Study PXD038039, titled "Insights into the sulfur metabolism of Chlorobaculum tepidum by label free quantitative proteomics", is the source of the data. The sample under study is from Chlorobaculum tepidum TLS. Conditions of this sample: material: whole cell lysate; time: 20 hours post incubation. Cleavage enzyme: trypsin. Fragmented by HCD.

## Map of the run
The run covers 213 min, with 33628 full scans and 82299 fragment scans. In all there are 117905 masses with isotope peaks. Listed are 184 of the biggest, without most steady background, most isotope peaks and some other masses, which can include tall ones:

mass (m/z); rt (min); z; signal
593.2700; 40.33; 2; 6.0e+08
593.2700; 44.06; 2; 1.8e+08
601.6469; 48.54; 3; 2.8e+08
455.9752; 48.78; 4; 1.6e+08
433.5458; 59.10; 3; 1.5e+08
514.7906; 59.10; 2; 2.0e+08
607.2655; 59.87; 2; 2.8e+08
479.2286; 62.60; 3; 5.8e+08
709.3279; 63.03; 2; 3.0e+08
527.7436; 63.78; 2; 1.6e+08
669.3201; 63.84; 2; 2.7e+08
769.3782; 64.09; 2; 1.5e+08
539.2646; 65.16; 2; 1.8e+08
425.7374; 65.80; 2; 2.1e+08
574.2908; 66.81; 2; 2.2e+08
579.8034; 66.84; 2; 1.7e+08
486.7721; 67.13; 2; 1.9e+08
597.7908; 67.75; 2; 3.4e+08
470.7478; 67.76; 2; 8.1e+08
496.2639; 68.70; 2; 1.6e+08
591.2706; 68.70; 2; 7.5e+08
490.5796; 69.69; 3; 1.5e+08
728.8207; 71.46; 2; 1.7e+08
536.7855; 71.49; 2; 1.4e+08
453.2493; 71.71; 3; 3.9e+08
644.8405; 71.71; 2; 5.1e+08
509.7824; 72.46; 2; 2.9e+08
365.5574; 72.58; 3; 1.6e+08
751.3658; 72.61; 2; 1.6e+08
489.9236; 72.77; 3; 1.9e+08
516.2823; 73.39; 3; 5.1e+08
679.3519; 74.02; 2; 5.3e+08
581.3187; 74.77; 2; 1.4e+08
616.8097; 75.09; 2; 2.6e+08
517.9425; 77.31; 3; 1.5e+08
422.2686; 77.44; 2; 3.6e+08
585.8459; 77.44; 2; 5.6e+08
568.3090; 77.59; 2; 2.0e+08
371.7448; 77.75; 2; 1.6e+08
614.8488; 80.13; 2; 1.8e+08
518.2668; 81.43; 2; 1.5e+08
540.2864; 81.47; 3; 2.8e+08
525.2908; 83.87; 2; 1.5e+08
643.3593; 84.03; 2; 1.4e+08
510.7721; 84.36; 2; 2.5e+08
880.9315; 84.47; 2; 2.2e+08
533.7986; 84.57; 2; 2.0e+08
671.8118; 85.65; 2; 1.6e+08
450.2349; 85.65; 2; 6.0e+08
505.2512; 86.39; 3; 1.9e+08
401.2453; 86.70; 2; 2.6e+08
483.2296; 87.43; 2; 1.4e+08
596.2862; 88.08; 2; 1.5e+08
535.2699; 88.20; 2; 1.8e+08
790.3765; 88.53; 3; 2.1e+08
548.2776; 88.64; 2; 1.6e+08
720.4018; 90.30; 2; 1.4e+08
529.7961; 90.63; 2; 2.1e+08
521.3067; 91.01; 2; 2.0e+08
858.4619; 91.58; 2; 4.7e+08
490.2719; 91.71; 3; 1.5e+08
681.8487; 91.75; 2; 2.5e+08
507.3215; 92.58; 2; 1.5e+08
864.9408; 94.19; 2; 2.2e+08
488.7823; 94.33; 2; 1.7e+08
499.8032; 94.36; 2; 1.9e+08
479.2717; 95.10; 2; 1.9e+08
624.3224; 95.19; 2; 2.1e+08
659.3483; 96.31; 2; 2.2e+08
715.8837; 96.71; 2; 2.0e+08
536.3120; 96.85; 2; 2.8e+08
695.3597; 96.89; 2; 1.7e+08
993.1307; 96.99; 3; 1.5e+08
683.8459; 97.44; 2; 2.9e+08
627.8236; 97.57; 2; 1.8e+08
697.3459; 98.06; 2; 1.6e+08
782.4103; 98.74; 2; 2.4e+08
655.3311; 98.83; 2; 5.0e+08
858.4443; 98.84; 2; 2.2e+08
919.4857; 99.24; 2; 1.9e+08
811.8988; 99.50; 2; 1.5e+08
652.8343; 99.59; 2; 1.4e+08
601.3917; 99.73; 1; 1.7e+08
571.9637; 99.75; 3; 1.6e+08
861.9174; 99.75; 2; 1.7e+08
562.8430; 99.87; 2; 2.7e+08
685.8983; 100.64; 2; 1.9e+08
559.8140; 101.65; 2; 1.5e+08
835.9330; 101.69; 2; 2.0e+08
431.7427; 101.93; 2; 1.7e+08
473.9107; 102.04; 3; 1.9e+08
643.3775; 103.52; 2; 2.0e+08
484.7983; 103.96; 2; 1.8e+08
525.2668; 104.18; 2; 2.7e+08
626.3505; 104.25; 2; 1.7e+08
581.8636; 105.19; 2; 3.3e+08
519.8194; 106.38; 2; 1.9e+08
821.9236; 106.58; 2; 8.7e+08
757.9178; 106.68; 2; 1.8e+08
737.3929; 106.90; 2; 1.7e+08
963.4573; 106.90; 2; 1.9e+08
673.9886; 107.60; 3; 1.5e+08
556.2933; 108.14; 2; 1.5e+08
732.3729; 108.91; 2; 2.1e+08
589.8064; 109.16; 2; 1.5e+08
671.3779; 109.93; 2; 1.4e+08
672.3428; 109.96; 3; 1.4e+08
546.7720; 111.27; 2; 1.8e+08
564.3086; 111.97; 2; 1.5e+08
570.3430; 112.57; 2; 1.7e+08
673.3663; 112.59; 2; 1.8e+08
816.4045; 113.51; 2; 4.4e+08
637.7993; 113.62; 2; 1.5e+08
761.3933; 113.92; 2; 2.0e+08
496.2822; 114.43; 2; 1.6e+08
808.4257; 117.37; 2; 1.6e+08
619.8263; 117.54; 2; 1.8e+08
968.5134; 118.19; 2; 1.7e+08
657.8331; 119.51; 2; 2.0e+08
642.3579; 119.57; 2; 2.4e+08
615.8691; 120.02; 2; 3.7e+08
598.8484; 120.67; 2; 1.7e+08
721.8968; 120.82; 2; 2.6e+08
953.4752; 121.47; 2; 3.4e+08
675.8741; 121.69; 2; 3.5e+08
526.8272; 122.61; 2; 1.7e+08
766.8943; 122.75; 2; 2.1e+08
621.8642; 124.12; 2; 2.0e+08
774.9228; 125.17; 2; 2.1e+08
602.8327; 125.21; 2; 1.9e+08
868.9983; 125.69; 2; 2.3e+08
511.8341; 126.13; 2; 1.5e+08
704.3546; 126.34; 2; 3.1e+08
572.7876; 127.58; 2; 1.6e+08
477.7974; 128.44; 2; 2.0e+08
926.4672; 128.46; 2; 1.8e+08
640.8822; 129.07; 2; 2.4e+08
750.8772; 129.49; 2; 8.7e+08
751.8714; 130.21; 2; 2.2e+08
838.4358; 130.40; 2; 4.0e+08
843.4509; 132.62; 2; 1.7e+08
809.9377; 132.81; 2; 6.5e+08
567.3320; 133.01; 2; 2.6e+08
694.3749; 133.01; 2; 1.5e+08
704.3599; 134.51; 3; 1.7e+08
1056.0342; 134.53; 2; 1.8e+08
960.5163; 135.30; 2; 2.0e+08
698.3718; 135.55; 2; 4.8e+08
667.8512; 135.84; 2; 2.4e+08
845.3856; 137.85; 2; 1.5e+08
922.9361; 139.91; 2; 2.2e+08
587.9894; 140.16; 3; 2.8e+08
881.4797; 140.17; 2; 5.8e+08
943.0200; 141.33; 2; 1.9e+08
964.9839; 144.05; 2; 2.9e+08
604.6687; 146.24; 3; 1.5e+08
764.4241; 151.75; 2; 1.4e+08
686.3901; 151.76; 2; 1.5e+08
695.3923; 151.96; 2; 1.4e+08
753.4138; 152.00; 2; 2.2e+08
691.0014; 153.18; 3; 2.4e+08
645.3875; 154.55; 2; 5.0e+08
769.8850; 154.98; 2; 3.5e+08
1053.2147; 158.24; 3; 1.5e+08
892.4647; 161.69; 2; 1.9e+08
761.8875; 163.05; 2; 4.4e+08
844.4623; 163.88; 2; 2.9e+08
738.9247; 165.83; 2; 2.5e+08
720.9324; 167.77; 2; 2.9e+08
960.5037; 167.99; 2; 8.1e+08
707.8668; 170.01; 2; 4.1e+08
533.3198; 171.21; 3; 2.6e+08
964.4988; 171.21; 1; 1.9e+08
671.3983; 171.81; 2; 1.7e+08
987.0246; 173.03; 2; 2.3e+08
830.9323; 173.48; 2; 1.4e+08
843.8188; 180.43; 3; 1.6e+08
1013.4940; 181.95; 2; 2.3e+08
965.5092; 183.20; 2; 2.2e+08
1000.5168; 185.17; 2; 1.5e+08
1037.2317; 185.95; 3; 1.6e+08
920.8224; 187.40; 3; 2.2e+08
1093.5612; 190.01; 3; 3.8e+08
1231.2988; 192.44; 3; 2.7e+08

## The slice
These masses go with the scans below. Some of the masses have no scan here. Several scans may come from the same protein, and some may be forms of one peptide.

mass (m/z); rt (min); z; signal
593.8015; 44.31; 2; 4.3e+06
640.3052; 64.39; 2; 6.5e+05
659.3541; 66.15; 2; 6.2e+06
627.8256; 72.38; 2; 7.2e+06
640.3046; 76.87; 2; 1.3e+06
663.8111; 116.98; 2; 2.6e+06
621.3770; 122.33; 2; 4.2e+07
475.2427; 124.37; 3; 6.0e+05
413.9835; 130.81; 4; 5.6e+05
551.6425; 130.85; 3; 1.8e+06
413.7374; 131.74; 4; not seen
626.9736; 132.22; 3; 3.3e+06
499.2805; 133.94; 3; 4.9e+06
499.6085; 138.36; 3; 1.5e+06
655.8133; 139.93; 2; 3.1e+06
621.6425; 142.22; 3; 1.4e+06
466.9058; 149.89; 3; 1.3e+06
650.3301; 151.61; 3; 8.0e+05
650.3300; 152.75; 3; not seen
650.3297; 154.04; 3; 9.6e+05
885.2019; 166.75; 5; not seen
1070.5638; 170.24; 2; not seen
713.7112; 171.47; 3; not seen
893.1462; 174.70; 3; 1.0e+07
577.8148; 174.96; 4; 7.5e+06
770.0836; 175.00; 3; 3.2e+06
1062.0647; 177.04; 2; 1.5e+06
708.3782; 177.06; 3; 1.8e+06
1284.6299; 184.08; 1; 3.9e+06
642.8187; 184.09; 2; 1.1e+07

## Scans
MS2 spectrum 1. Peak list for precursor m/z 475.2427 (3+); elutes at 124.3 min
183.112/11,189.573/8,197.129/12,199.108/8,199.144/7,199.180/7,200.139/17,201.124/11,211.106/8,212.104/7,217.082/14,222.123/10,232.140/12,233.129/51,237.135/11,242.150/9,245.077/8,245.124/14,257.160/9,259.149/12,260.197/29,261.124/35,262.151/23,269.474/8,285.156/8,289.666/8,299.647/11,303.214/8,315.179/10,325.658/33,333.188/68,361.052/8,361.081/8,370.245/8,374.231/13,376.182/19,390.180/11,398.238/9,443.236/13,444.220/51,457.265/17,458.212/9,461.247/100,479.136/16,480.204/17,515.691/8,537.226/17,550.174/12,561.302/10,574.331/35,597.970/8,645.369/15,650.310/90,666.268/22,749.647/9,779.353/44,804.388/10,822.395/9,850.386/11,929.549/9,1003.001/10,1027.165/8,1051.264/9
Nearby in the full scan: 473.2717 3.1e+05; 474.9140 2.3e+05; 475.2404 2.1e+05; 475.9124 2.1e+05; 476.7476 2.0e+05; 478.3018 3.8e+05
What it could be: no peptide assigned

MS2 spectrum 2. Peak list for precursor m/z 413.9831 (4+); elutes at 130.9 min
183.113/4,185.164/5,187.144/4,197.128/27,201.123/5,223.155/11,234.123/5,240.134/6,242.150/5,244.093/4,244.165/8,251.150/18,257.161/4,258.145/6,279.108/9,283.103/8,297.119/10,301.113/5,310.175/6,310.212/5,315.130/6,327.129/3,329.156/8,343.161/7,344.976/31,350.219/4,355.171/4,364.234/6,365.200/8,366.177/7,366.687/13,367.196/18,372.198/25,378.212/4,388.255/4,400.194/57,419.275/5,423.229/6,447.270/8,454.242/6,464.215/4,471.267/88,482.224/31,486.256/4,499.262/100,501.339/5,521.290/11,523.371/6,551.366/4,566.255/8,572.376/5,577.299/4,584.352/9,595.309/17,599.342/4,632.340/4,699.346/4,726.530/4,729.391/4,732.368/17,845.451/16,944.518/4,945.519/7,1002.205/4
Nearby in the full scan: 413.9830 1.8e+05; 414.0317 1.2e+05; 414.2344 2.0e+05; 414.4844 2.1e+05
What it could be:
  RDGAVLPVLHLN[+0.9840]GYK (confidence 0.99)
From: Probable phosphoketolase (CT1524, Q8KCA0)
Assigned peaks: 499.262 (b5) | 471.267 (a5) | 400.194 (b4) | 482.224 (y4) | 197.128 (internal PV) | 372.198 (a4) | 251.150 (internal LH) | 367.196 (y3) | 595.309 (y5) | 732.368 (y6) | 845.451 (y7) | 366.687 (y6++) | 223.155 (internal LH-CO) | 521.290 (y9++) | 329.156 (b3) | 447.270 (internal PVLH) | 366.177 (internal HLN[+0.9840]) | 343.161 (internal DGAV) | 310.175 (y2) | 423.229 (y7++) | 364.234 (internal LHL) | 310.212 (internal VLP) | 944.518 (y8) | 244.093 (internal DGA) | 350.219 (internal VLH) | 464.215 (y4-H2O)

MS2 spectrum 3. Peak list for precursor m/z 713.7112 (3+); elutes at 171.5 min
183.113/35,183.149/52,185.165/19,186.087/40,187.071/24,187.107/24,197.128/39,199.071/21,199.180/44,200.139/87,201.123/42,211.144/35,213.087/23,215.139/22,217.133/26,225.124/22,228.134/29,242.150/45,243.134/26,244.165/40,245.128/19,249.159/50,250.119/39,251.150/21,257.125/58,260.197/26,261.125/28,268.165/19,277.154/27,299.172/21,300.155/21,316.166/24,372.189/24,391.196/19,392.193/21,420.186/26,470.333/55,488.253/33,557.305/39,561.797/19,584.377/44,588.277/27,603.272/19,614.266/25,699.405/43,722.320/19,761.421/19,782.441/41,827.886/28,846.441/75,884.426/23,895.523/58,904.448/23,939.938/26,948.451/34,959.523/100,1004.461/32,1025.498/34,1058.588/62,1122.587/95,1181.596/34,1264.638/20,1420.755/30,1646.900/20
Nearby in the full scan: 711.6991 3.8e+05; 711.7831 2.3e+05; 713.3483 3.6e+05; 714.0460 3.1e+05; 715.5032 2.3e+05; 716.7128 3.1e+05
What it could be:
  AANYLSVGQIYLM[+15.9949]DNPLLK (confidence 0.99)
From: Probable phosphoketolase (CT1524, Q8KCA0)
Assigned peaks: 959.523 (y8) | 1122.587 (y9) | 846.441 (y7) | 1058.588 (y9-CH4SO) | 257.125 (b3) | 895.523 (y8-CH4SO) | 470.333 (y4) | 584.377 (y5) | 699.405 (y6) | 782.441 (y7-CH4SO) | 1420.755 (y12) | 420.186 (b4) | 260.197 (y2) | 372.189 (internal SVGQ) | 904.448 (b9) | 392.193 (a4) | 299.172 (internal GQI) | 603.272 (b6-NH3) | 391.196 (internal NYL) | 561.797 (y9++)

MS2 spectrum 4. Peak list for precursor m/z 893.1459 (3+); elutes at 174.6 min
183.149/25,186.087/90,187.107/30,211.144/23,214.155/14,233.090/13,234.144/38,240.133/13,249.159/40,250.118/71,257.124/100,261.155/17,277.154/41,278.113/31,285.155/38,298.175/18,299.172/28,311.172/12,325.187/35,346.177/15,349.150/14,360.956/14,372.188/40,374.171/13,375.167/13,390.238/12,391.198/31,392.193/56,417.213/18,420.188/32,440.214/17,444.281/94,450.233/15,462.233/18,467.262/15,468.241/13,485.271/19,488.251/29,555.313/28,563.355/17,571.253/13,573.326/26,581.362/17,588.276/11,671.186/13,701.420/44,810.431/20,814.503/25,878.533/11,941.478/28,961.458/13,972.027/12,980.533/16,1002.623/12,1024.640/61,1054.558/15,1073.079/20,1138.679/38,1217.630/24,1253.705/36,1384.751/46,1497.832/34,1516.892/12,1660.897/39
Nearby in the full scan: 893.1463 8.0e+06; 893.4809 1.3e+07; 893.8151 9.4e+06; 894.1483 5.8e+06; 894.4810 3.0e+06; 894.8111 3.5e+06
Relative to scan 3, the neutral mass is about 538.30 Da heavier. Shared peaks include scan 3's b3 and b4. Shifted by that mass: scan 3's y7 to 1384.751 (y12 here), y8 to 1497.832 (y13 here), y9 to 1660.897 (y14 here).
What it could be:
  AANYLSVGQIYLMDNPLLKEPLSK (confidence 0.98)
From: Probable phosphoketolase (CT1524, Q8KCA0)
Assigned peaks: 257.124 (b3) | 444.281 (y4) | 1024.640 (y9) | 392.193 (a4) | 1384.751 (y12) | 701.420 (y6) | 372.188 (internal SVGQ) | 1660.897 (y14) | 285.155 (internal VGQ) | 234.144 (y2) | 1138.679 (y10) | 1253.705 (y11) | 325.187 (internal NPL) | 1497.832 (y13) | 420.188 (b4) | 391.198 (internal NYL) | 555.313 (y5-H2O) | 299.172 (internal GQI) | 573.326 (y5) | 814.503 (y7) | 1073.079 (y19++) | 298.175 (internal PLS) | 462.233 (internal ANYL) | 440.214 (internal DNPL) | 581.362 (internal PLLKE) | 349.150 (internal ANY) | 390.238 (internal IYL)

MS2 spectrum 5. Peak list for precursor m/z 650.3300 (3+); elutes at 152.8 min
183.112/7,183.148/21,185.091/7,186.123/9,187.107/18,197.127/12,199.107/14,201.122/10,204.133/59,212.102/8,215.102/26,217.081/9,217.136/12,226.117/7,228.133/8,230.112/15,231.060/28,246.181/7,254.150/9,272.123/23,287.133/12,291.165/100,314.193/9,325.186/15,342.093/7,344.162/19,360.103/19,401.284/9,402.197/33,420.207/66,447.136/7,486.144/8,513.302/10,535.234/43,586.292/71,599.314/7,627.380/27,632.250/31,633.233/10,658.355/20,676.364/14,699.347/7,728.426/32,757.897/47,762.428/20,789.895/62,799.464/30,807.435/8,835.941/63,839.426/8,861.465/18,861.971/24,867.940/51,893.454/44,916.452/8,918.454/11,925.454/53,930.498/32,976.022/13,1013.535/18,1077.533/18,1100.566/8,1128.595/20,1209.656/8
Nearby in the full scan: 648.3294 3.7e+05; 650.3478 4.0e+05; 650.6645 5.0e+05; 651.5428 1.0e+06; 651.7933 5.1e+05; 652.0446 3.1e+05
What it could be:
  VDGVTERPM[+15.9949]WPMIVFR (confidence 0.90)
From: Probable phosphoketolase (CT1524, Q8KCA0)
Assigned peaks: 835.941 (y14-CH4SO++) | 789.895 (y12++) | 925.454 (y15++) | 867.940 (y14++) | 757.897 (y12-CH4SO++) | 893.454 (y15-CH4SO++) | 215.102 (b2) | 272.123 (b3) | 1128.595 (y9-CH4SO) | 762.428 (y6) | 187.107 (a2) | 807.435 (y13-CH4SO++) | 916.452 (y15-H2O++) | 839.426 (y13++)

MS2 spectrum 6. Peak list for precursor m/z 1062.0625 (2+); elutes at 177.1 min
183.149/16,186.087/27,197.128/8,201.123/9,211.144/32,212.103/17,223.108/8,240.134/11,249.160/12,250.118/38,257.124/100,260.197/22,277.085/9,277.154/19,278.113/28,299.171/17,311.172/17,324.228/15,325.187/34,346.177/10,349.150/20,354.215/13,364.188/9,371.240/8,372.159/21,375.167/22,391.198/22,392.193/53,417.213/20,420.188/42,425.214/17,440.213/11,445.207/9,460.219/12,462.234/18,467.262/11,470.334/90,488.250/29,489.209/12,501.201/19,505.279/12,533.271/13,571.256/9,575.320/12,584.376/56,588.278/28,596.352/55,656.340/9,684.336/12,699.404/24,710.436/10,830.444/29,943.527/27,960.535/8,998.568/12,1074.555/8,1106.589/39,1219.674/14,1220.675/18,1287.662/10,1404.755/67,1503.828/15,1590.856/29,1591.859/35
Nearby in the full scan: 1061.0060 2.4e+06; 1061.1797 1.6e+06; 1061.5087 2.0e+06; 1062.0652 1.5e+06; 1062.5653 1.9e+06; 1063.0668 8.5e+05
Against scan 3, this peptide measures about 16.00 Da lighter. Shared peaks include that scan's b3, b4, y2, y4, y5 and y6. Moved by the same mass: that scan's y7 to 830.444, y8 to 943.527, y9 to 1106.589, y12 to 1404.755.
What it could be:
  AANYLSVGQIYLMDNPLLK (confidence 0.99)
From: Probable phosphoketolase (CT1524, Q8KCA0)
Assigned peaks: 257.124 (b3) | 470.334 (y4) | 1404.755 (y12) | 584.376 (y5) | 392.193 (a4) | 420.188 (b4) | 1106.589 (y9) | 1591.859 (y14 13C) | 325.187 (internal NPL) | 830.444 (y7) | 1590.856 (y14) | 943.527 (y8) | 699.404 (y6) | 260.197 (y2) | 391.198 (internal NYL) | 349.150 (internal ANY) | 462.234 (internal ANYL) | 1220.675 (y10 13C) | 299.171 (internal GQI) | 324.228 (internal PLL) | 1503.828 (y13) | 1219.674 (y10) | 533.271 (b5) | 505.279 (a5) | 440.213 (internal DNPL) | 346.177 (internal YLS-H2O) | 364.188 (internal YLS)

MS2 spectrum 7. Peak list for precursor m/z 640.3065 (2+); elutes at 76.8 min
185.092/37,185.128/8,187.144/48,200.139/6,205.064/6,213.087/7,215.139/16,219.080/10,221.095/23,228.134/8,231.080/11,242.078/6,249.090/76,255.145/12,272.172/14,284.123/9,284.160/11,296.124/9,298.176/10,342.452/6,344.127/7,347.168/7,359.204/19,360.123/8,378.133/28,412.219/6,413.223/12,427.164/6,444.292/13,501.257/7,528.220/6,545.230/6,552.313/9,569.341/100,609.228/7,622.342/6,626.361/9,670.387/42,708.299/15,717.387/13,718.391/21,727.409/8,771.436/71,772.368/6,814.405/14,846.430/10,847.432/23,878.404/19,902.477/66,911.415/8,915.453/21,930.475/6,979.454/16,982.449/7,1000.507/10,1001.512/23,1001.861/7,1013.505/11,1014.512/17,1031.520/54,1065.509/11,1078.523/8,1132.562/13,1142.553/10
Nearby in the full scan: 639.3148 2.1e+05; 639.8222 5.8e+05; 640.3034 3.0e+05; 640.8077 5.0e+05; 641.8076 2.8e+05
What it could be:
  M[+15.9949]TEMTTPLSPR (confidence 0.99)
From: Probable phosphoketolase (CT1524, Q8KCA0)
Assigned peaks: 569.341 (y5) | 249.090 (b2) | 771.436 (y7) | 902.477 (y8) | 1031.520 (y9) | 670.387 (y6) | 185.092 (b2-CH4SO) | 378.133 (b3) | 221.095 (a2) | 359.204 (y3) | 272.172 (y2) | 1132.562 (y10) | 255.145 (y2-NH3) | 231.080 (b2-H2O) | 1013.505 (y9-H2O) | 298.176 (internal PLS) | 552.313 (y5-NH3) | 360.123 (b3-H2O)

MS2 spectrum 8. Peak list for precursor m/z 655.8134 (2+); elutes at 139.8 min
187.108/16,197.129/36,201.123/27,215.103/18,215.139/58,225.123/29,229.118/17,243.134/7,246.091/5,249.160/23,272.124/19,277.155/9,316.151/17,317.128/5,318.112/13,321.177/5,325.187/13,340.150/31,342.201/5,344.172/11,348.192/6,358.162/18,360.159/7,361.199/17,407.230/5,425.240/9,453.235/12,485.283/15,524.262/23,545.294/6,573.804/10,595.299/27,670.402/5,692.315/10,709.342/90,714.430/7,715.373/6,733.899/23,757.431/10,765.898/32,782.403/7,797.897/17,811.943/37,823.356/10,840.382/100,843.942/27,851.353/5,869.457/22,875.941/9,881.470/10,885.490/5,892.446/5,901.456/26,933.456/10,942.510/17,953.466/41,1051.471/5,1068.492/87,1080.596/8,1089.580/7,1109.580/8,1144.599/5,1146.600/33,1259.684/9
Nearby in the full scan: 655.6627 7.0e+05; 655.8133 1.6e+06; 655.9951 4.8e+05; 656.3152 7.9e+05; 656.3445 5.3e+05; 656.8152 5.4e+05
What it could be:
  ELDLMNAYWR (confidence 0.99)
From: Probable phosphoketolase (CT1524, Q8KCA0)
Assigned peaks: 840.382 (y6) | 709.342 (y5) | 1068.492 (y8) | 215.139 (a2) | 953.466 (y7) | 340.150 (b3-H2O) | 225.123 (b2-H2O) | 595.299 (y4) | 201.123 (internal LD-CO) | 524.262 (y3) | 358.162 (b3) | 361.199 (y2) | 229.118 (internal LD) | 453.235 (b4-H2O) | 344.172 (y2-NH3) | 823.356 (y6-NH3) | 692.315 (y5-NH3) | 360.159 (internal DLM) | 243.134 (b2) | 1051.471 (y8-NH3) | 246.091 (internal MN) | 317.128 (internal MNA) | 342.201 (internal LDL)

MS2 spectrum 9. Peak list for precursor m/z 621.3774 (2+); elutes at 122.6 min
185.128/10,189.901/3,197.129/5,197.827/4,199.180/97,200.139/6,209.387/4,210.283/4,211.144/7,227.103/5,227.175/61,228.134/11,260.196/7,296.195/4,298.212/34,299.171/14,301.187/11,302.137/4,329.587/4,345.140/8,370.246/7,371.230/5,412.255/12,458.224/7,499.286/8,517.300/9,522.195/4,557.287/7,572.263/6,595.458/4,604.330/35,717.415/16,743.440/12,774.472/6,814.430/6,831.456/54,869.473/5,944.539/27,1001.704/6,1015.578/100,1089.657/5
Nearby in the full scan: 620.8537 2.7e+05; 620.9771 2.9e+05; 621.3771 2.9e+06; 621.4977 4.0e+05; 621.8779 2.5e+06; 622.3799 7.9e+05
What it could be:
  IIALNISEQIK (confidence 0.99)
From: Sulfide-quinone reductase, putative (CT0117, Q8KG51)
Assigned peaks: 1015.578 (y9) | 199.180 (a2) | 227.175 (b2) | 831.456 (y7) | 604.330 (y5) | 298.212 (b3) | 944.539 (y8) | 717.415 (y6) | 299.171 (internal ALN) | 412.255 (internal IALN) | 228.134 (internal LN) | 185.128 (internal IA) | 517.300 (y4) | 345.140 (internal SEQ) | 499.286 (y4-H2O) | 370.246 (y3-H2O) | 458.224 (internal ISEQ) | 260.196 (y2) | 814.430 (y7-NH3) | 200.139 (internal LN-CO) | 371.230 (y3-NH3)

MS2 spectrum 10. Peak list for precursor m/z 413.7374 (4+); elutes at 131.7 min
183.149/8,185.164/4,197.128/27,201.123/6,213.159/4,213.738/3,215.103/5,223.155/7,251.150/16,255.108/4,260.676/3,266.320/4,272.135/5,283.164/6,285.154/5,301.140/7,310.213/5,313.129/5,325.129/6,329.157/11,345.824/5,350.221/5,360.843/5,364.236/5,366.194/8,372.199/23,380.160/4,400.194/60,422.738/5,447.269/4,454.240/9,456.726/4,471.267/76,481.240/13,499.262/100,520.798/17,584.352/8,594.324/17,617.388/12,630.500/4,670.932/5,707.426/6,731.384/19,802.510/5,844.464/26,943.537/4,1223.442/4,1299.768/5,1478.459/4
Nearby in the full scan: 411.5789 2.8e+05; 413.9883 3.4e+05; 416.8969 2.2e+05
Relative to scan 2, the neutral mass is about 0.98 Da lighter. Shared peaks include scan 2's b3, b4 and b5. Moved by the same mass, divided by the ion's charge: that scan's y4 to 481.240, y5 to 594.324, y6 to 731.384, y6++ to 366.194, y7 to 844.464.
What it could be:
  RDGAVLPVLHLNGYK (confidence 0.99)
From: Probable phosphoketolase (CT1524, Q8KCA0)
Assigned peaks: 499.262 (b5) | 471.267 (a5) | 400.194 (b4) | 197.128 (internal PV) | 844.464 (y7) | 372.199 (a4) | 731.384 (y6) | 594.324 (y5) | 520.798 (y9++) | 251.150 (internal LH) | 481.240 (y4) | 329.157 (b3) | 366.194 (y6++) | 223.155 (internal LH-CO) | 310.213 (internal VLP) | 364.236 (internal LHL) | 272.135 (b2) | 350.221 (internal VLH) | 285.154 (internal LNG) | 422.738 (y7++) | 943.537 (y8) | 447.269 (internal PVLH) | 185.164 (internal VL-CO) | 255.108 (b2-NH3) | 213.159 (internal VL)

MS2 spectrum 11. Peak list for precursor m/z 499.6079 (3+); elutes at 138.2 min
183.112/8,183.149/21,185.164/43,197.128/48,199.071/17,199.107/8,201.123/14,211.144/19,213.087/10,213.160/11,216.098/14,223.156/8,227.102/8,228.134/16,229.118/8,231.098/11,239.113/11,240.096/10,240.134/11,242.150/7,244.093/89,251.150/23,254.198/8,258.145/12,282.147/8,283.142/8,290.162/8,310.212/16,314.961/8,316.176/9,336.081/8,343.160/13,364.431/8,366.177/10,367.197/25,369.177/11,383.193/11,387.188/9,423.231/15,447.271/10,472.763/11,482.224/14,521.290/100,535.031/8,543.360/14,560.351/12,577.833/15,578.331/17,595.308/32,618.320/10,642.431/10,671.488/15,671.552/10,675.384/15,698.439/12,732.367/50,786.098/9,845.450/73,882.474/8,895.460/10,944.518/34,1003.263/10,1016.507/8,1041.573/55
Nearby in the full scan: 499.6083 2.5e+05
Relative to scan 2, this peptide measures about 156.10 Da lighter. The peaks in common include that scan's y3, y4, y5, y6, y7, y7++, y8 and y9++. Moved by the same mass: that scan's b4 to 244.093 (b3 here), b5 to 343.160 (b4 here).
What it could be:
  DGAVLPVLHLN[+0.9840]GYK (confidence 0.99)
From: Probable phosphoketolase (CT1524, Q8KCA0)
Assigned peaks: 521.290 (y9++) | 244.093 (b3) | 845.450 (y7) | 1041.573 (y9) | 732.367 (y6) | 197.128 (internal PV) | 185.164 (internal VL-CO) | 944.518 (y8) | 595.308 (y5) | 367.197 (y3) | 251.150 (internal LH) | 183.149 (internal LP-CO) | 211.144 (internal LP) | 578.331 (y10++ 13C) | 310.212 (internal VLP) | 228.134 (internal GAV) | 675.384 (internal PVLHLN[+0.9840]) | 423.231 (y7++) | 577.833 (y10++) | 216.098 (a3) | 482.224 (y4) | 201.123 (internal LN[+0.9840]-CO) | 343.160 (b4) | 560.351 (internal PVLHL) | 472.763 (y8++) | 213.160 (internal VL) | 366.177 (internal HLN[+0.9840]) | 447.271 (internal PVLH) | 229.118 (internal LN[+0.9840]) | 223.156 (internal LH-CO)

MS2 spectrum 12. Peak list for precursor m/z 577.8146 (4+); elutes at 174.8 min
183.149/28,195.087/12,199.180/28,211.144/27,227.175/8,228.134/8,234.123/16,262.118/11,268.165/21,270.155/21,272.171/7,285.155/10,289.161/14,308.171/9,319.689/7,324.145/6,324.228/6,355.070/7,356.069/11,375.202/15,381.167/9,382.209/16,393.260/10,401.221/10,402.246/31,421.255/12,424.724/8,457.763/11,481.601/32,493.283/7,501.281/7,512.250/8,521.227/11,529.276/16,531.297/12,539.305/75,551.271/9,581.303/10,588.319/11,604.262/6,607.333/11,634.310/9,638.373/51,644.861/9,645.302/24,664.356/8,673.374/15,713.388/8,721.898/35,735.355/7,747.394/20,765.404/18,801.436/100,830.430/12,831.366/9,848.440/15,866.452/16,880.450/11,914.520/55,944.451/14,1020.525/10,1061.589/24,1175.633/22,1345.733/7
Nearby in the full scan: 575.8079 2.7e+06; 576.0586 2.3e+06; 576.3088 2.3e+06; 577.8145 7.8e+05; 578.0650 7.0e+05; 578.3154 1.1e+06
What it could be:
  LLGHWGTTPGLNFLYVHLNR (confidence 0.99)
From: Probable phosphoketolase (CT1524, Q8KCA0)
Assigned peaks: 801.436 (y6) | 539.305 (y4) | 914.520 (y7) | 638.373 (y5) | 721.898 (y12++) | 481.601 (y12+++) | 402.246 (y3) | 199.180 (a2) | 1061.589 (y8) | 1175.633 (y9) | 270.155 (y4++) | 268.165 (internal PGL) | 747.394 (b7-H2O) | 765.404 (b7) | 529.276 (internal PGLNF) | 234.123 (internal NF-CO) | 866.452 (b8) | 382.209 (internal PGLN) | 848.440 (b8-H2O) | 673.374 (y11++) | 375.202 (internal LNF) | 289.161 (y2) | 531.297 (y8++) | 195.087 (internal GH) | 421.255 (b4) | 457.763 (y7++) | 607.333 (b5) | 588.319 (y9++) | 262.118 (internal NF) | 285.155 (internal GLN) | 393.260 (a4) | 1020.525 (b10) | 401.221 (y6++) | 308.171 (internal LGH) | 644.861 (y10++) | 381.167 (internal GHW) | 228.134 (internal LN) | 227.175 (b2) | 424.724 (b8-H2O++) | 713.388 (y12-NH3++) | 664.356 (b6) | 1345.733 (y11) | 319.689 (y5++) | 324.145 (internal HW)

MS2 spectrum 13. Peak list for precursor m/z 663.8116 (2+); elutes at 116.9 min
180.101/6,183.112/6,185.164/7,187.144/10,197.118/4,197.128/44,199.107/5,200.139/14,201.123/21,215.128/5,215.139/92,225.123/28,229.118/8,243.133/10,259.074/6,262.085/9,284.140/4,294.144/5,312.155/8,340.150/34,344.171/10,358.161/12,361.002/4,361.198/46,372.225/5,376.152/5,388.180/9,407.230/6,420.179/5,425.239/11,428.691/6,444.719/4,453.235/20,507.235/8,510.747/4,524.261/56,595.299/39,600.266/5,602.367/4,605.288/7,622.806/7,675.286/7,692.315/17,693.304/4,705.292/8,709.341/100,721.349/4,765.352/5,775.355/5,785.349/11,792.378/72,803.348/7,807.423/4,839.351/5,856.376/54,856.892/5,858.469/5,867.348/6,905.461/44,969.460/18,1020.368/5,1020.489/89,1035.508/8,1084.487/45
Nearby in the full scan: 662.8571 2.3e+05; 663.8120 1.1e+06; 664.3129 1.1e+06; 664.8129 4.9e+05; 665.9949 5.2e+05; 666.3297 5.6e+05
Relative to scan 8, this peptide measures about 16.00 Da heavier. The peaks in common include that scan's b2, b3, y2, y3, y4 and y5. Moved by the same mass: that scan's y6 to 856.376, y7 to 969.460, y8 to 1084.487.
What it could be:
  ELDLM[+15.9949]NAYWR (confidence 0.99)
From: Probable phosphoketolase (CT1524, Q8KCA0)
Assigned peaks: 709.341 (y5) | 215.139 (a2) | 1020.489 (y8-CH4SO) | 792.378 (y6-CH4SO) | 524.261 (y3) | 856.376 (y6) | 361.198 (y2) | 1084.487 (y8) | 905.461 (y7-CH4SO) | 595.299 (y4) | 340.150 (b3-H2O) | 225.123 (b2-H2O) | 201.123 (internal LD-CO) | 453.235 (b4-H2O) | 969.460 (y7) | 692.315 (y5-NH3) | 358.161 (b3) | 785.349 (b7-H2O) | 243.133 (b2) | 344.171 (y2-NH3) | 262.085 (internal M[+15.9949]N) | 229.118 (internal LD) | 507.235 (y3-NH3) | 428.691 (y6++) | 376.152 (internal DLM[+15.9949]) | 420.179 (y6-NH3++) | 600.266 (b5-H2O) | 839.351 (y6-NH3)

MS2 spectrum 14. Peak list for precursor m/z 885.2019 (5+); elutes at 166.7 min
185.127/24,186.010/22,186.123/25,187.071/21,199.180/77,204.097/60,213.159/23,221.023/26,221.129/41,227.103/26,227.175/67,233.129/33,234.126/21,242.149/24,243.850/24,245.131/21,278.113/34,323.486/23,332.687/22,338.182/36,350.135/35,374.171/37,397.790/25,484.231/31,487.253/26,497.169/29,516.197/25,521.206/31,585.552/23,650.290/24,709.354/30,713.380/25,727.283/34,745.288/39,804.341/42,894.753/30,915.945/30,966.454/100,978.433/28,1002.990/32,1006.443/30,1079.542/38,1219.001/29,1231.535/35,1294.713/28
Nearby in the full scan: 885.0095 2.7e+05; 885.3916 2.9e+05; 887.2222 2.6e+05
What it could be:
  ISHEELEQLMIGYGYKPYFVEGDDPATMHQM[+15.9949]MAATMDR at M+1 (confidence 0.20)
  ISHEELEQLMIGYGYKPYFVEGDDPATMHQMM[+15.9949]AATMDR at M+1 (confidence 0.20)
  ISHEELEQLMIGYGYKPYFVEGDDPATMHQMMAATM[+15.9949]DR at M+1 (confidence 0.10)
  ISHEELEQLMIGYGYKPYFVEGDDPATM[+15.9949]HQMMAATMDR at M+1 (confidence 0.10)
From: Probable phosphoketolase (CT1524, Q8KCA0), if the peptide is right
Assigned peaks for the first candidate: 966.454 (b8) | 804.341 (y14++) | 1079.542 (b9) | 338.182 (b3) | 1006.443 (y9-CH4SO) | 709.354 (b6)

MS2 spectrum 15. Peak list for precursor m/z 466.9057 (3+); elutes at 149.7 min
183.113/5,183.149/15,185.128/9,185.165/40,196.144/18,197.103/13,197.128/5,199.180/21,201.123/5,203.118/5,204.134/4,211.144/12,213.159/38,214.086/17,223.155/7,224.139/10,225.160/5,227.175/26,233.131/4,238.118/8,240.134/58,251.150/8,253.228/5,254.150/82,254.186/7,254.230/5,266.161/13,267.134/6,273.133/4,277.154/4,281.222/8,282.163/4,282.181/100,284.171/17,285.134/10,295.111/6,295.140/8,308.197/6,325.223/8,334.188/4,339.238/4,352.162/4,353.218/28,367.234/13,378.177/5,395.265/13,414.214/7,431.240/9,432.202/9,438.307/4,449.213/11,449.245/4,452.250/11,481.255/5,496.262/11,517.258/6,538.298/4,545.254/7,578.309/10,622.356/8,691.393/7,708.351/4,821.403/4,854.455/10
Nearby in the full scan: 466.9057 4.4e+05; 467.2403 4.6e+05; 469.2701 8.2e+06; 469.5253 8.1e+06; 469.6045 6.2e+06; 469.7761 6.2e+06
What it could be:
  FM[+15.9949]LHYLFFHK (confidence 0.90)
From: Sulfide-quinone reductase, putative (CT0117, Q8KG51)
Assigned peaks: 284.171 (y2) | 266.161 (y2-H2O) | 496.262 (y7++) | 854.455 (y6) | 578.309 (y4) | 431.240 (y3) | 691.393 (y5) | 414.214 (y3-NH3) | 545.254 (b4) | 295.111 (b2) | 517.258 (a4) | 481.255 (b4-CH4SO) | 821.403 (b6) | 273.133 (b4++)

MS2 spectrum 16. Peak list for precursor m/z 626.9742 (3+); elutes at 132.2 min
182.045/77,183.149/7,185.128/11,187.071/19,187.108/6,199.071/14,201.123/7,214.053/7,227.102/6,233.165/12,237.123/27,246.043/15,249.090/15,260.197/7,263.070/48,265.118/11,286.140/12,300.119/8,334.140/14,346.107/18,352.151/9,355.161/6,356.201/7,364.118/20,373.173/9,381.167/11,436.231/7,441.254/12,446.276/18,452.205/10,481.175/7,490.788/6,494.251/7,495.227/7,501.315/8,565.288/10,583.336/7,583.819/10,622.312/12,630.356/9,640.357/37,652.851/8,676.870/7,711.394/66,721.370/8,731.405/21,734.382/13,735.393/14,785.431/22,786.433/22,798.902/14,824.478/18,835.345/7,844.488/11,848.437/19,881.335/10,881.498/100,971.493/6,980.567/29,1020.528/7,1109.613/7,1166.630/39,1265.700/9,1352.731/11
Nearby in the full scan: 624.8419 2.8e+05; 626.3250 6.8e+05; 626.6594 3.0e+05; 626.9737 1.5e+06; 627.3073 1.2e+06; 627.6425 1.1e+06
What it could be:
  DM[+15.9949]TYSVGEVGLAGHWLK (confidence 0.99)
From: Sulfide-quinone reductase, putative (CT0117, Q8KG51)
Assigned peaks: 881.498 (y8) | 711.394 (y6) | 263.070 (b2) | 1166.630 (y11) | 640.357 (y5) | 980.567 (y9) | 237.123 (internal TY-CO) | 364.118 (b3) | 187.071 (internal GE) | 346.107 (b3-H2O) | 446.276 (y3) | 824.478 (y7) | 249.090 (internal M[+15.9949]T) | 199.071 (b2-CH4SO) | 334.140 (internal TYS-H2O) | 286.140 (internal VGE) | 441.254 (y8++) | 265.118 (internal TY) | 1352.731 (y13) | 185.128 (internal LA) | 381.167 (internal GHW) | 452.205 (internal AGHW) | 881.335 (b8-H2O) | 583.819 (y11++) | 352.151 (internal TYS) | 373.173 (internal SVGE) | 1265.700 (y12) | 300.119 (b3-CH4SO) | 583.336 (y4) | 260.197 (y2) | 835.345 (b8-CH4SO) | 356.201 (y6++) | 676.870 (y13++) | 1109.613 (y10) | 494.251 (internal GHWL) | 490.788 (y9++) | 187.108 (internal SV)

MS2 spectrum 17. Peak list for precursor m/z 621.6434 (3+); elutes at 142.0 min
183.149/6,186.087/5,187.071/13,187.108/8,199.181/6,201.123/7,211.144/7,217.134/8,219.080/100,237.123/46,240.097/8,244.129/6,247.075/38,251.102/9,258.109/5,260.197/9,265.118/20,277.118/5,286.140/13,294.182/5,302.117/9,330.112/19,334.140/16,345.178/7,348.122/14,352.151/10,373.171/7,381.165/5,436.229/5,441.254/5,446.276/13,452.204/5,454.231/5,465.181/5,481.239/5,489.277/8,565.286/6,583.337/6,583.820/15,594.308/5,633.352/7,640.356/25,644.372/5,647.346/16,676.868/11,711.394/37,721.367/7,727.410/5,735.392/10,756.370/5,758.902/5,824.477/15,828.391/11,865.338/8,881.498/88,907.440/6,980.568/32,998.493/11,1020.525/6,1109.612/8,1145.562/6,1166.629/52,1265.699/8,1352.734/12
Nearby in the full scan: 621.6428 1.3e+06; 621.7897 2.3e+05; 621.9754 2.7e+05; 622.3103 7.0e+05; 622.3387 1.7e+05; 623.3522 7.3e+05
Compared with scan 16, this peptide measures about 15.99 Da lighter. The peaks in common include scan 16's y8++, y9, y10, y11, y11++, y12, y13 and y13++. Shifted by that mass: scan 16's b2 to 247.075, b3 to 348.122.
What it could be:
  DMTYSVGEVGLAGHWLK (confidence 0.99)
From: Sulfide-quinone reductase, putative (CT0117, Q8KG51)
Assigned peaks: 219.080 (a2) | 881.498 (y8) | 1166.629 (y11) | 237.123 (internal TY-CO) | 247.075 (b2) | 711.394 (y6) | 980.568 (y9) | 640.356 (y5) | 265.118 (internal TY) | 330.112 (b3-H2O) | 334.140 (internal TYS-H2O) | 583.820 (y11++) | 824.477 (y7) | 348.122 (b3) | 286.140 (internal VGE) | 446.276 (y3) | 187.071 (internal GE) | 1352.734 (y13) | 676.868 (y13++) | 352.151 (internal TYS) | 251.102 (internal YS) | 260.197 (y2) | 865.338 (b8-H2O) | 1265.699 (y12) | 187.108 (internal SV) | 1109.612 (y10) | 633.352 (y12++) | 373.171 (internal SVGE) | 583.337 (y4) | 244.129 (internal SVG) | 452.204 (internal AGHW) | 441.254 (y8++) | 381.165 (internal GHW)

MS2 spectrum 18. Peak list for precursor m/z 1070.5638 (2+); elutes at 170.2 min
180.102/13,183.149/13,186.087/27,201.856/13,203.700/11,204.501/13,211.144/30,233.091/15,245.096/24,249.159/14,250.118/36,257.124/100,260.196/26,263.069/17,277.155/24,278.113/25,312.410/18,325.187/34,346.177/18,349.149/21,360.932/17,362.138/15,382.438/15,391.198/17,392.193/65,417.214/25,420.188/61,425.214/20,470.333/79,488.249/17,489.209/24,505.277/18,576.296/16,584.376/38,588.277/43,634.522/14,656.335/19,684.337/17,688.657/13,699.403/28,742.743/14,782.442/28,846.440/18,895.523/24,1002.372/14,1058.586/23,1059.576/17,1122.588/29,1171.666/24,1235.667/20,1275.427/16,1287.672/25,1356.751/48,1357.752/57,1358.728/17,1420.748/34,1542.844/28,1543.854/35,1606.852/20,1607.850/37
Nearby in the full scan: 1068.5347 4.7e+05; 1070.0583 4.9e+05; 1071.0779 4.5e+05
What it could be:
  AANYLSVGQIYLM[+15.9949]DNPLLK at M+1 (confidence 0.99)
From: Probable phosphoketolase (CT1524, Q8KCA0)
Assigned peaks: 257.124 (b3) | 470.333 (y4) | 392.193 (a4) | 420.188 (b4) | 1357.752 (y12-CH4SO 13C) | 1356.751 (y12-CH4SO) | 584.376 (y5) | 1607.850 (y14 13C) | 1543.854 (y14-CH4SO 13C) | 325.187 (internal NPL) | 1420.748 (y12) | 1122.588 (y9) | 1542.844 (y14-CH4SO) | 782.442 (y7-CH4SO) | 699.403 (y6) | 260.196 (y2) | 1171.666 (y10-CH4SO) | 895.523 (y8-CH4SO) | 1058.586 (y9-CH4SO) | 349.149 (internal ANY) | 1606.852 (y14) | 1235.667 (y10) | 846.440 (y7) | 391.198 (internal NYL)

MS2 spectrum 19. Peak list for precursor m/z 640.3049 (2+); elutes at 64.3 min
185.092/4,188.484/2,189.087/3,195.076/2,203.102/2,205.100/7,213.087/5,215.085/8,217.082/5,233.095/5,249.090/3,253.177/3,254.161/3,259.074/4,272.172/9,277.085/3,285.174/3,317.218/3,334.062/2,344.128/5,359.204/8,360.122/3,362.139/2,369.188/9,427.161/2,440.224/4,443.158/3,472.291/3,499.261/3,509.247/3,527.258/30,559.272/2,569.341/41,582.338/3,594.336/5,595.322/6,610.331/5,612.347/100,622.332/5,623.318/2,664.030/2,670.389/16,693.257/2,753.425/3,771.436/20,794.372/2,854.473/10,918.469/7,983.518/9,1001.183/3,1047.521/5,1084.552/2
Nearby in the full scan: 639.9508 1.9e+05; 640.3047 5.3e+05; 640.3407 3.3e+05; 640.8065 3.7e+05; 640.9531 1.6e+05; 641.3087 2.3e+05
Same precursor as scan 7, but 12 min earlier. A modification may sit on another residue here, which would move the fragments between the two sites. Shared peaks include scan 7's y2, y3, y5, y6 and y7.
What it could be:
  MTEM[+15.9949]TTPLSPR (confidence 0.99)
From: Probable phosphoketolase (CT1524, Q8KCA0)
Assigned peaks: 569.341 (y5) | 771.436 (y7) | 670.389 (y6) | 854.473 (y8-CH4SO) | 983.518 (y9-CH4SO) | 272.172 (y2) | 215.085 (b2-H2O) | 359.204 (y3) | 205.100 (a2) | 918.469 (y8) | 233.095 (b2) | 1047.521 (y9) | 344.128 (b3-H2O) | 254.161 (y2-H2O) | 753.425 (y7-H2O) | 472.291 (y4) | 285.174 (y5++) | 693.257 (b6-H2O) | 362.139 (b3)

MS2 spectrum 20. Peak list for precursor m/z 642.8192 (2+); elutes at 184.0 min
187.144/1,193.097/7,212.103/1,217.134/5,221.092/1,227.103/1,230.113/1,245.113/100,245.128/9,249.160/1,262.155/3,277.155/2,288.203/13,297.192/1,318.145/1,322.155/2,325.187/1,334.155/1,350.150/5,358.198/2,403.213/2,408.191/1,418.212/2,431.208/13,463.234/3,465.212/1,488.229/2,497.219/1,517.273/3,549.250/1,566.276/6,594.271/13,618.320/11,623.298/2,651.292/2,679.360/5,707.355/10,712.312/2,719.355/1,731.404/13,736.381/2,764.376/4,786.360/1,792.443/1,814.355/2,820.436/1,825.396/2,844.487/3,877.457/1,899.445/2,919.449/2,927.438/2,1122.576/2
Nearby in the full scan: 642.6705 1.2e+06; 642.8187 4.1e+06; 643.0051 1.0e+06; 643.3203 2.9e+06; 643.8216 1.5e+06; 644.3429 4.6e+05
What it could be:
  GYPFWYLIPE (confidence 0.99)
From: Sulfide-quinone reductase, putative (CT0117, Q8KG51)
Assigned peaks: 245.113 (y2) | 594.271 (internal YPFW) | 431.208 (internal PFW) | 707.355 (internal PFWYL) | 245.128 (internal PF) | 193.097 (a2) | 217.134 (internal PF-CO) | 350.150 (internal WY) | 463.234 (internal WYL) | 277.155 (internal YL) | 651.292 (b5) | 322.155 (internal WY-CO) | 814.355 (b6) | 927.438 (b7) | 623.298 (a5) | 358.198 (y3) | 899.445 (a7) | 820.436 (internal PFWYLI) | 227.103 (y2-H2O) | 786.360 (a6) | 318.145 (b3) | 221.092 (b2) | 497.219 (internal FWY) | 465.212 (b4) | 249.160 (internal YL-CO) | 334.155 (internal FW) | 408.191 (internal YPF)

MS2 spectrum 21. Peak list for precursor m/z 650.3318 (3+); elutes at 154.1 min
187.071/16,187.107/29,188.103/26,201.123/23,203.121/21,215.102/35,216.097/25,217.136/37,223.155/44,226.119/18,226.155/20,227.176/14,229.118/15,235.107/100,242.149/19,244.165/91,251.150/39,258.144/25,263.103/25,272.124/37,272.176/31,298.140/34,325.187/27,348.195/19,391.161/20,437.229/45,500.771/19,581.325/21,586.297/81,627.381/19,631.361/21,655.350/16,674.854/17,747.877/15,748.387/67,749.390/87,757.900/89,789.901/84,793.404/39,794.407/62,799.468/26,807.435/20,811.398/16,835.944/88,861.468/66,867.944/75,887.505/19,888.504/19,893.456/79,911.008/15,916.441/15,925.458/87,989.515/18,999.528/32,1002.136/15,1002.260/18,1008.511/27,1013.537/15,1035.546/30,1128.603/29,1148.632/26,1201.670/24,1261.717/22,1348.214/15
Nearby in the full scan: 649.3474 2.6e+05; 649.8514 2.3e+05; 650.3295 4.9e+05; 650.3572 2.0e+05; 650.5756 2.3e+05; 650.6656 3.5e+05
The same precursor as scan 5. Shared peaks include scan 5's b2, b3, y12++, y14++ and y15++.
What it could be:
  VDGVTERPM[+15.9949]WPMIVFR (confidence 0.65)
  VDGVTERPMWPM[+15.9949]IVFR (confidence 0.25)
From: Probable phosphoketolase (CT1524, Q8KCA0)
Assigned peaks for the first candidate: 757.900 (y12-CH4SO++) | 835.944 (y14-CH4SO++) | 925.458 (y15++) | 789.901 (y12++) | 893.456 (y15-CH4SO++) | 867.944 (y14++) | 272.124 (b3) | 215.102 (b2) | 1128.603 (y9-CH4SO) | 187.107 (a2) | 674.854 (y10++)

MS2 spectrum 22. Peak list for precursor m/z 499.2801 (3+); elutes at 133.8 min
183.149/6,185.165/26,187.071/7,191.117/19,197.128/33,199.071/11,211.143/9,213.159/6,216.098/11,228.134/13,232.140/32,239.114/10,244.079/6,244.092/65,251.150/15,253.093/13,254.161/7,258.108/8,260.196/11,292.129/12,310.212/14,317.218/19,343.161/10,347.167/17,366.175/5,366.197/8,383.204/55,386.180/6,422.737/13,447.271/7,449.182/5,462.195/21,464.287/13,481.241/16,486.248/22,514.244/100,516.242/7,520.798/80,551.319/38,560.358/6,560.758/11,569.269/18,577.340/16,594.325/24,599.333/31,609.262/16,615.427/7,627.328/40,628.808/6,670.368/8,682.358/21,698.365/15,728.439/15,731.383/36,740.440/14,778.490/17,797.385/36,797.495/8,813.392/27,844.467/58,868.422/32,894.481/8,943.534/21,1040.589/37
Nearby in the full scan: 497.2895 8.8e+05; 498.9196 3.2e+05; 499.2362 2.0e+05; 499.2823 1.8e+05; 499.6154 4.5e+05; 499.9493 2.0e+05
Relative to scan 11, this peptide measures about 0.98 Da lighter. Recurring here: that scan's b3 and b4. Shifted by that mass, divided by the ion's charge: scan 11's y4 to 481.241, y5 to 594.325, y6 to 731.383, y7 to 844.467, y7++ to 422.737.
What it could be:
  DGAVLPVLHLNGYK (confidence 0.99)
From: Probable phosphoketolase (CT1524, Q8KCA0)
Assigned peaks: 520.798 (y9++) | 244.092 (b3) | 844.467 (y7) | 1040.589 (y9) | 731.383 (y6) | 594.325 (y5) | 943.534 (y8) | 577.340 (y10++) | 481.241 (y4) | 310.212 (internal VLP) | 422.737 (y7++) | 228.134 (internal GAV) | 216.098 (a3) | 343.161 (b4) | 366.197 (y6++) | 447.271 (internal PVLH) | 560.358 (internal PVLHL)
Probable second peptide in the scan: RPEMIADMSFGLK, 3+, precursor 498.92. Ions: 254.161 (b2) | 260.196 (y2) | 317.218 (y3) | 383.204 (b3) | 464.287 (y4) | 514.244 (b4) | 551.319 (y5) | 627.328 (b5) | 682.358 (y6) | 698.365 (b6) | 797.385 (y7) | 813.392 (b7) | 868.422 (y8)

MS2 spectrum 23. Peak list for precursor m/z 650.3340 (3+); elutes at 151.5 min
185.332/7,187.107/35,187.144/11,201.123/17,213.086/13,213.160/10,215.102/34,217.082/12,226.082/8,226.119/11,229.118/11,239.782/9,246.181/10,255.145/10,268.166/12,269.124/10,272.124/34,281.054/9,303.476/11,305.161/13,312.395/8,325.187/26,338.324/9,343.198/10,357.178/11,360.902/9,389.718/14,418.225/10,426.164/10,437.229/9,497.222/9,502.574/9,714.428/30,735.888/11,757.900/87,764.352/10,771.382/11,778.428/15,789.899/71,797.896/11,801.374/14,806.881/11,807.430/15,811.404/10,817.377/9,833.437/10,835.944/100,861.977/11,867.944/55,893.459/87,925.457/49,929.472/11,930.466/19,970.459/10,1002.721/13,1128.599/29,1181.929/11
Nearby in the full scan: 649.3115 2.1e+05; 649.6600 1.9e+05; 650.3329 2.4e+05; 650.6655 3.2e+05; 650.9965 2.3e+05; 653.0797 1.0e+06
The same precursor as scan 5. A modification may sit on another residue here, which would move the fragments between the two sites. Recurring here: scan 5's b2, b3, y12++, y14++ and y15++.
What it could be:
  VDGVTERPMWPM[+15.9949]IVFR (confidence 0.90)
From: Probable phosphoketolase (CT1524, Q8KCA0)
Assigned peaks: 835.944 (y14-CH4SO++) | 757.900 (y12-CH4SO++) | 893.459 (y15-CH4SO++) | 789.899 (y12++) | 867.944 (y14++) | 925.457 (y15++) | 187.107 (a2) | 215.102 (b2) | 272.124 (b3) | 714.428 (y6-CH4SO) | 1128.599 (y9-CH4SO) | 778.428 (y6) | 389.718 (y6++) | 305.161 (y2-NH3)

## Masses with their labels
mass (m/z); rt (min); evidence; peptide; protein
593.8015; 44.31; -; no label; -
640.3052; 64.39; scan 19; MTEM[+15.9949]TTPLSPR; CT1524
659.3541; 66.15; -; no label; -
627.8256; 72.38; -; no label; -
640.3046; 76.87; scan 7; M[+15.9949]TEMTTPLSPR; CT1524
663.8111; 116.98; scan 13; ELDLM[+15.9949]NAYWR; CT1524
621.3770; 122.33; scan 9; IIALNISEQIK; Sulfide-quinone reductase, putative (Q8KG51)
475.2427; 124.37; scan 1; no label; -
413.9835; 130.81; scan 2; RDGAVLPVLHLN[+0.9840]GYK; CT1524
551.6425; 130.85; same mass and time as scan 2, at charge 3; RDGAVLPVLHLN[+0.9840]GYK; CT1524
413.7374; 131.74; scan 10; RDGAVLPVLHLNGYK; CT1524
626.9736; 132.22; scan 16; DM[+15.9949]TYSVGEVGLAGHWLK; Sulfide-quinone reductase, putative (Q8KG51)
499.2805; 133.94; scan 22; DGAVLPVLHLNGYK; CT1524
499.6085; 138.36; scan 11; DGAVLPVLHLN[+0.9840]GYK; CT1524
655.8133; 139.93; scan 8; ELDLMNAYWR; CT1524
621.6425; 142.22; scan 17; DMTYSVGEVGLAGHWLK; Sulfide-quinone reductase, putative (Q8KG51)
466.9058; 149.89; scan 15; FM[+15.9949]LHYLFFHK; Sulfide-quinone reductase, putative (Q8KG51)
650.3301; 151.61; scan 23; VDGVTERPMWPM[+15.9949]IVFR; CT1524
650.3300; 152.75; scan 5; VDGVTERPM[+15.9949]WPMIVFR; CT1524
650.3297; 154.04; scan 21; VDGVTERPM[+15.9949]WPMIVFR (site uncertain); CT1524
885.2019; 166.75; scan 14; ISHEELEQLMIGYGYKPYFVEGDDPATMHQM[+15.9949]MAATMDR at M+1 (only a guess); CT1524, if the peptide is right
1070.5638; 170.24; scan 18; AANYLSVGQIYLM[+15.9949]DNPLLK at M+1; CT1524
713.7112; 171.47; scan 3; AANYLSVGQIYLM[+15.9949]DNPLLK; CT1524
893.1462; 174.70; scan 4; AANYLSVGQIYLMDNPLLKEPLSK; CT1524
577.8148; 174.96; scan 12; LLGHWGTTPGLNFLYVHLNR; CT1524
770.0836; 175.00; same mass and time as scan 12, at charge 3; LLGHWGTTPGLNFLYVHLNR; CT1524
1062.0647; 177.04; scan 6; AANYLSVGQIYLMDNPLLK; CT1524
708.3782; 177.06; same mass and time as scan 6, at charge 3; AANYLSVGQIYLMDNPLLK; CT1524
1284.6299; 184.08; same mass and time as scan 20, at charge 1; GYPFWYLIPE; Sulfide-quinone reductase, putative (Q8KG51)
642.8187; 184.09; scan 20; GYPFWYLIPE; Sulfide-quinone reductase, putative (Q8KG51)

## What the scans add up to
- Scans 2, 3, 4, 5, 6, 7, 8, 10, 11, 12, 13, 18, 19, 21, 22 and 23: 8 peptides of Probable phosphoketolase (CT1524, Q8KCA0). These scans cover residues 1-45, 52-71, 195-209 and 270-285 of its 791 residues. Scan 14 may belong here too.
- Scans 9, 15, 16, 17 and 20: 4 peptides of Sulfide-quinone reductase, putative (CT0117, Q8KG51). These scans cover residues 384-394, 447-473 and 476-485 of its 485 residues.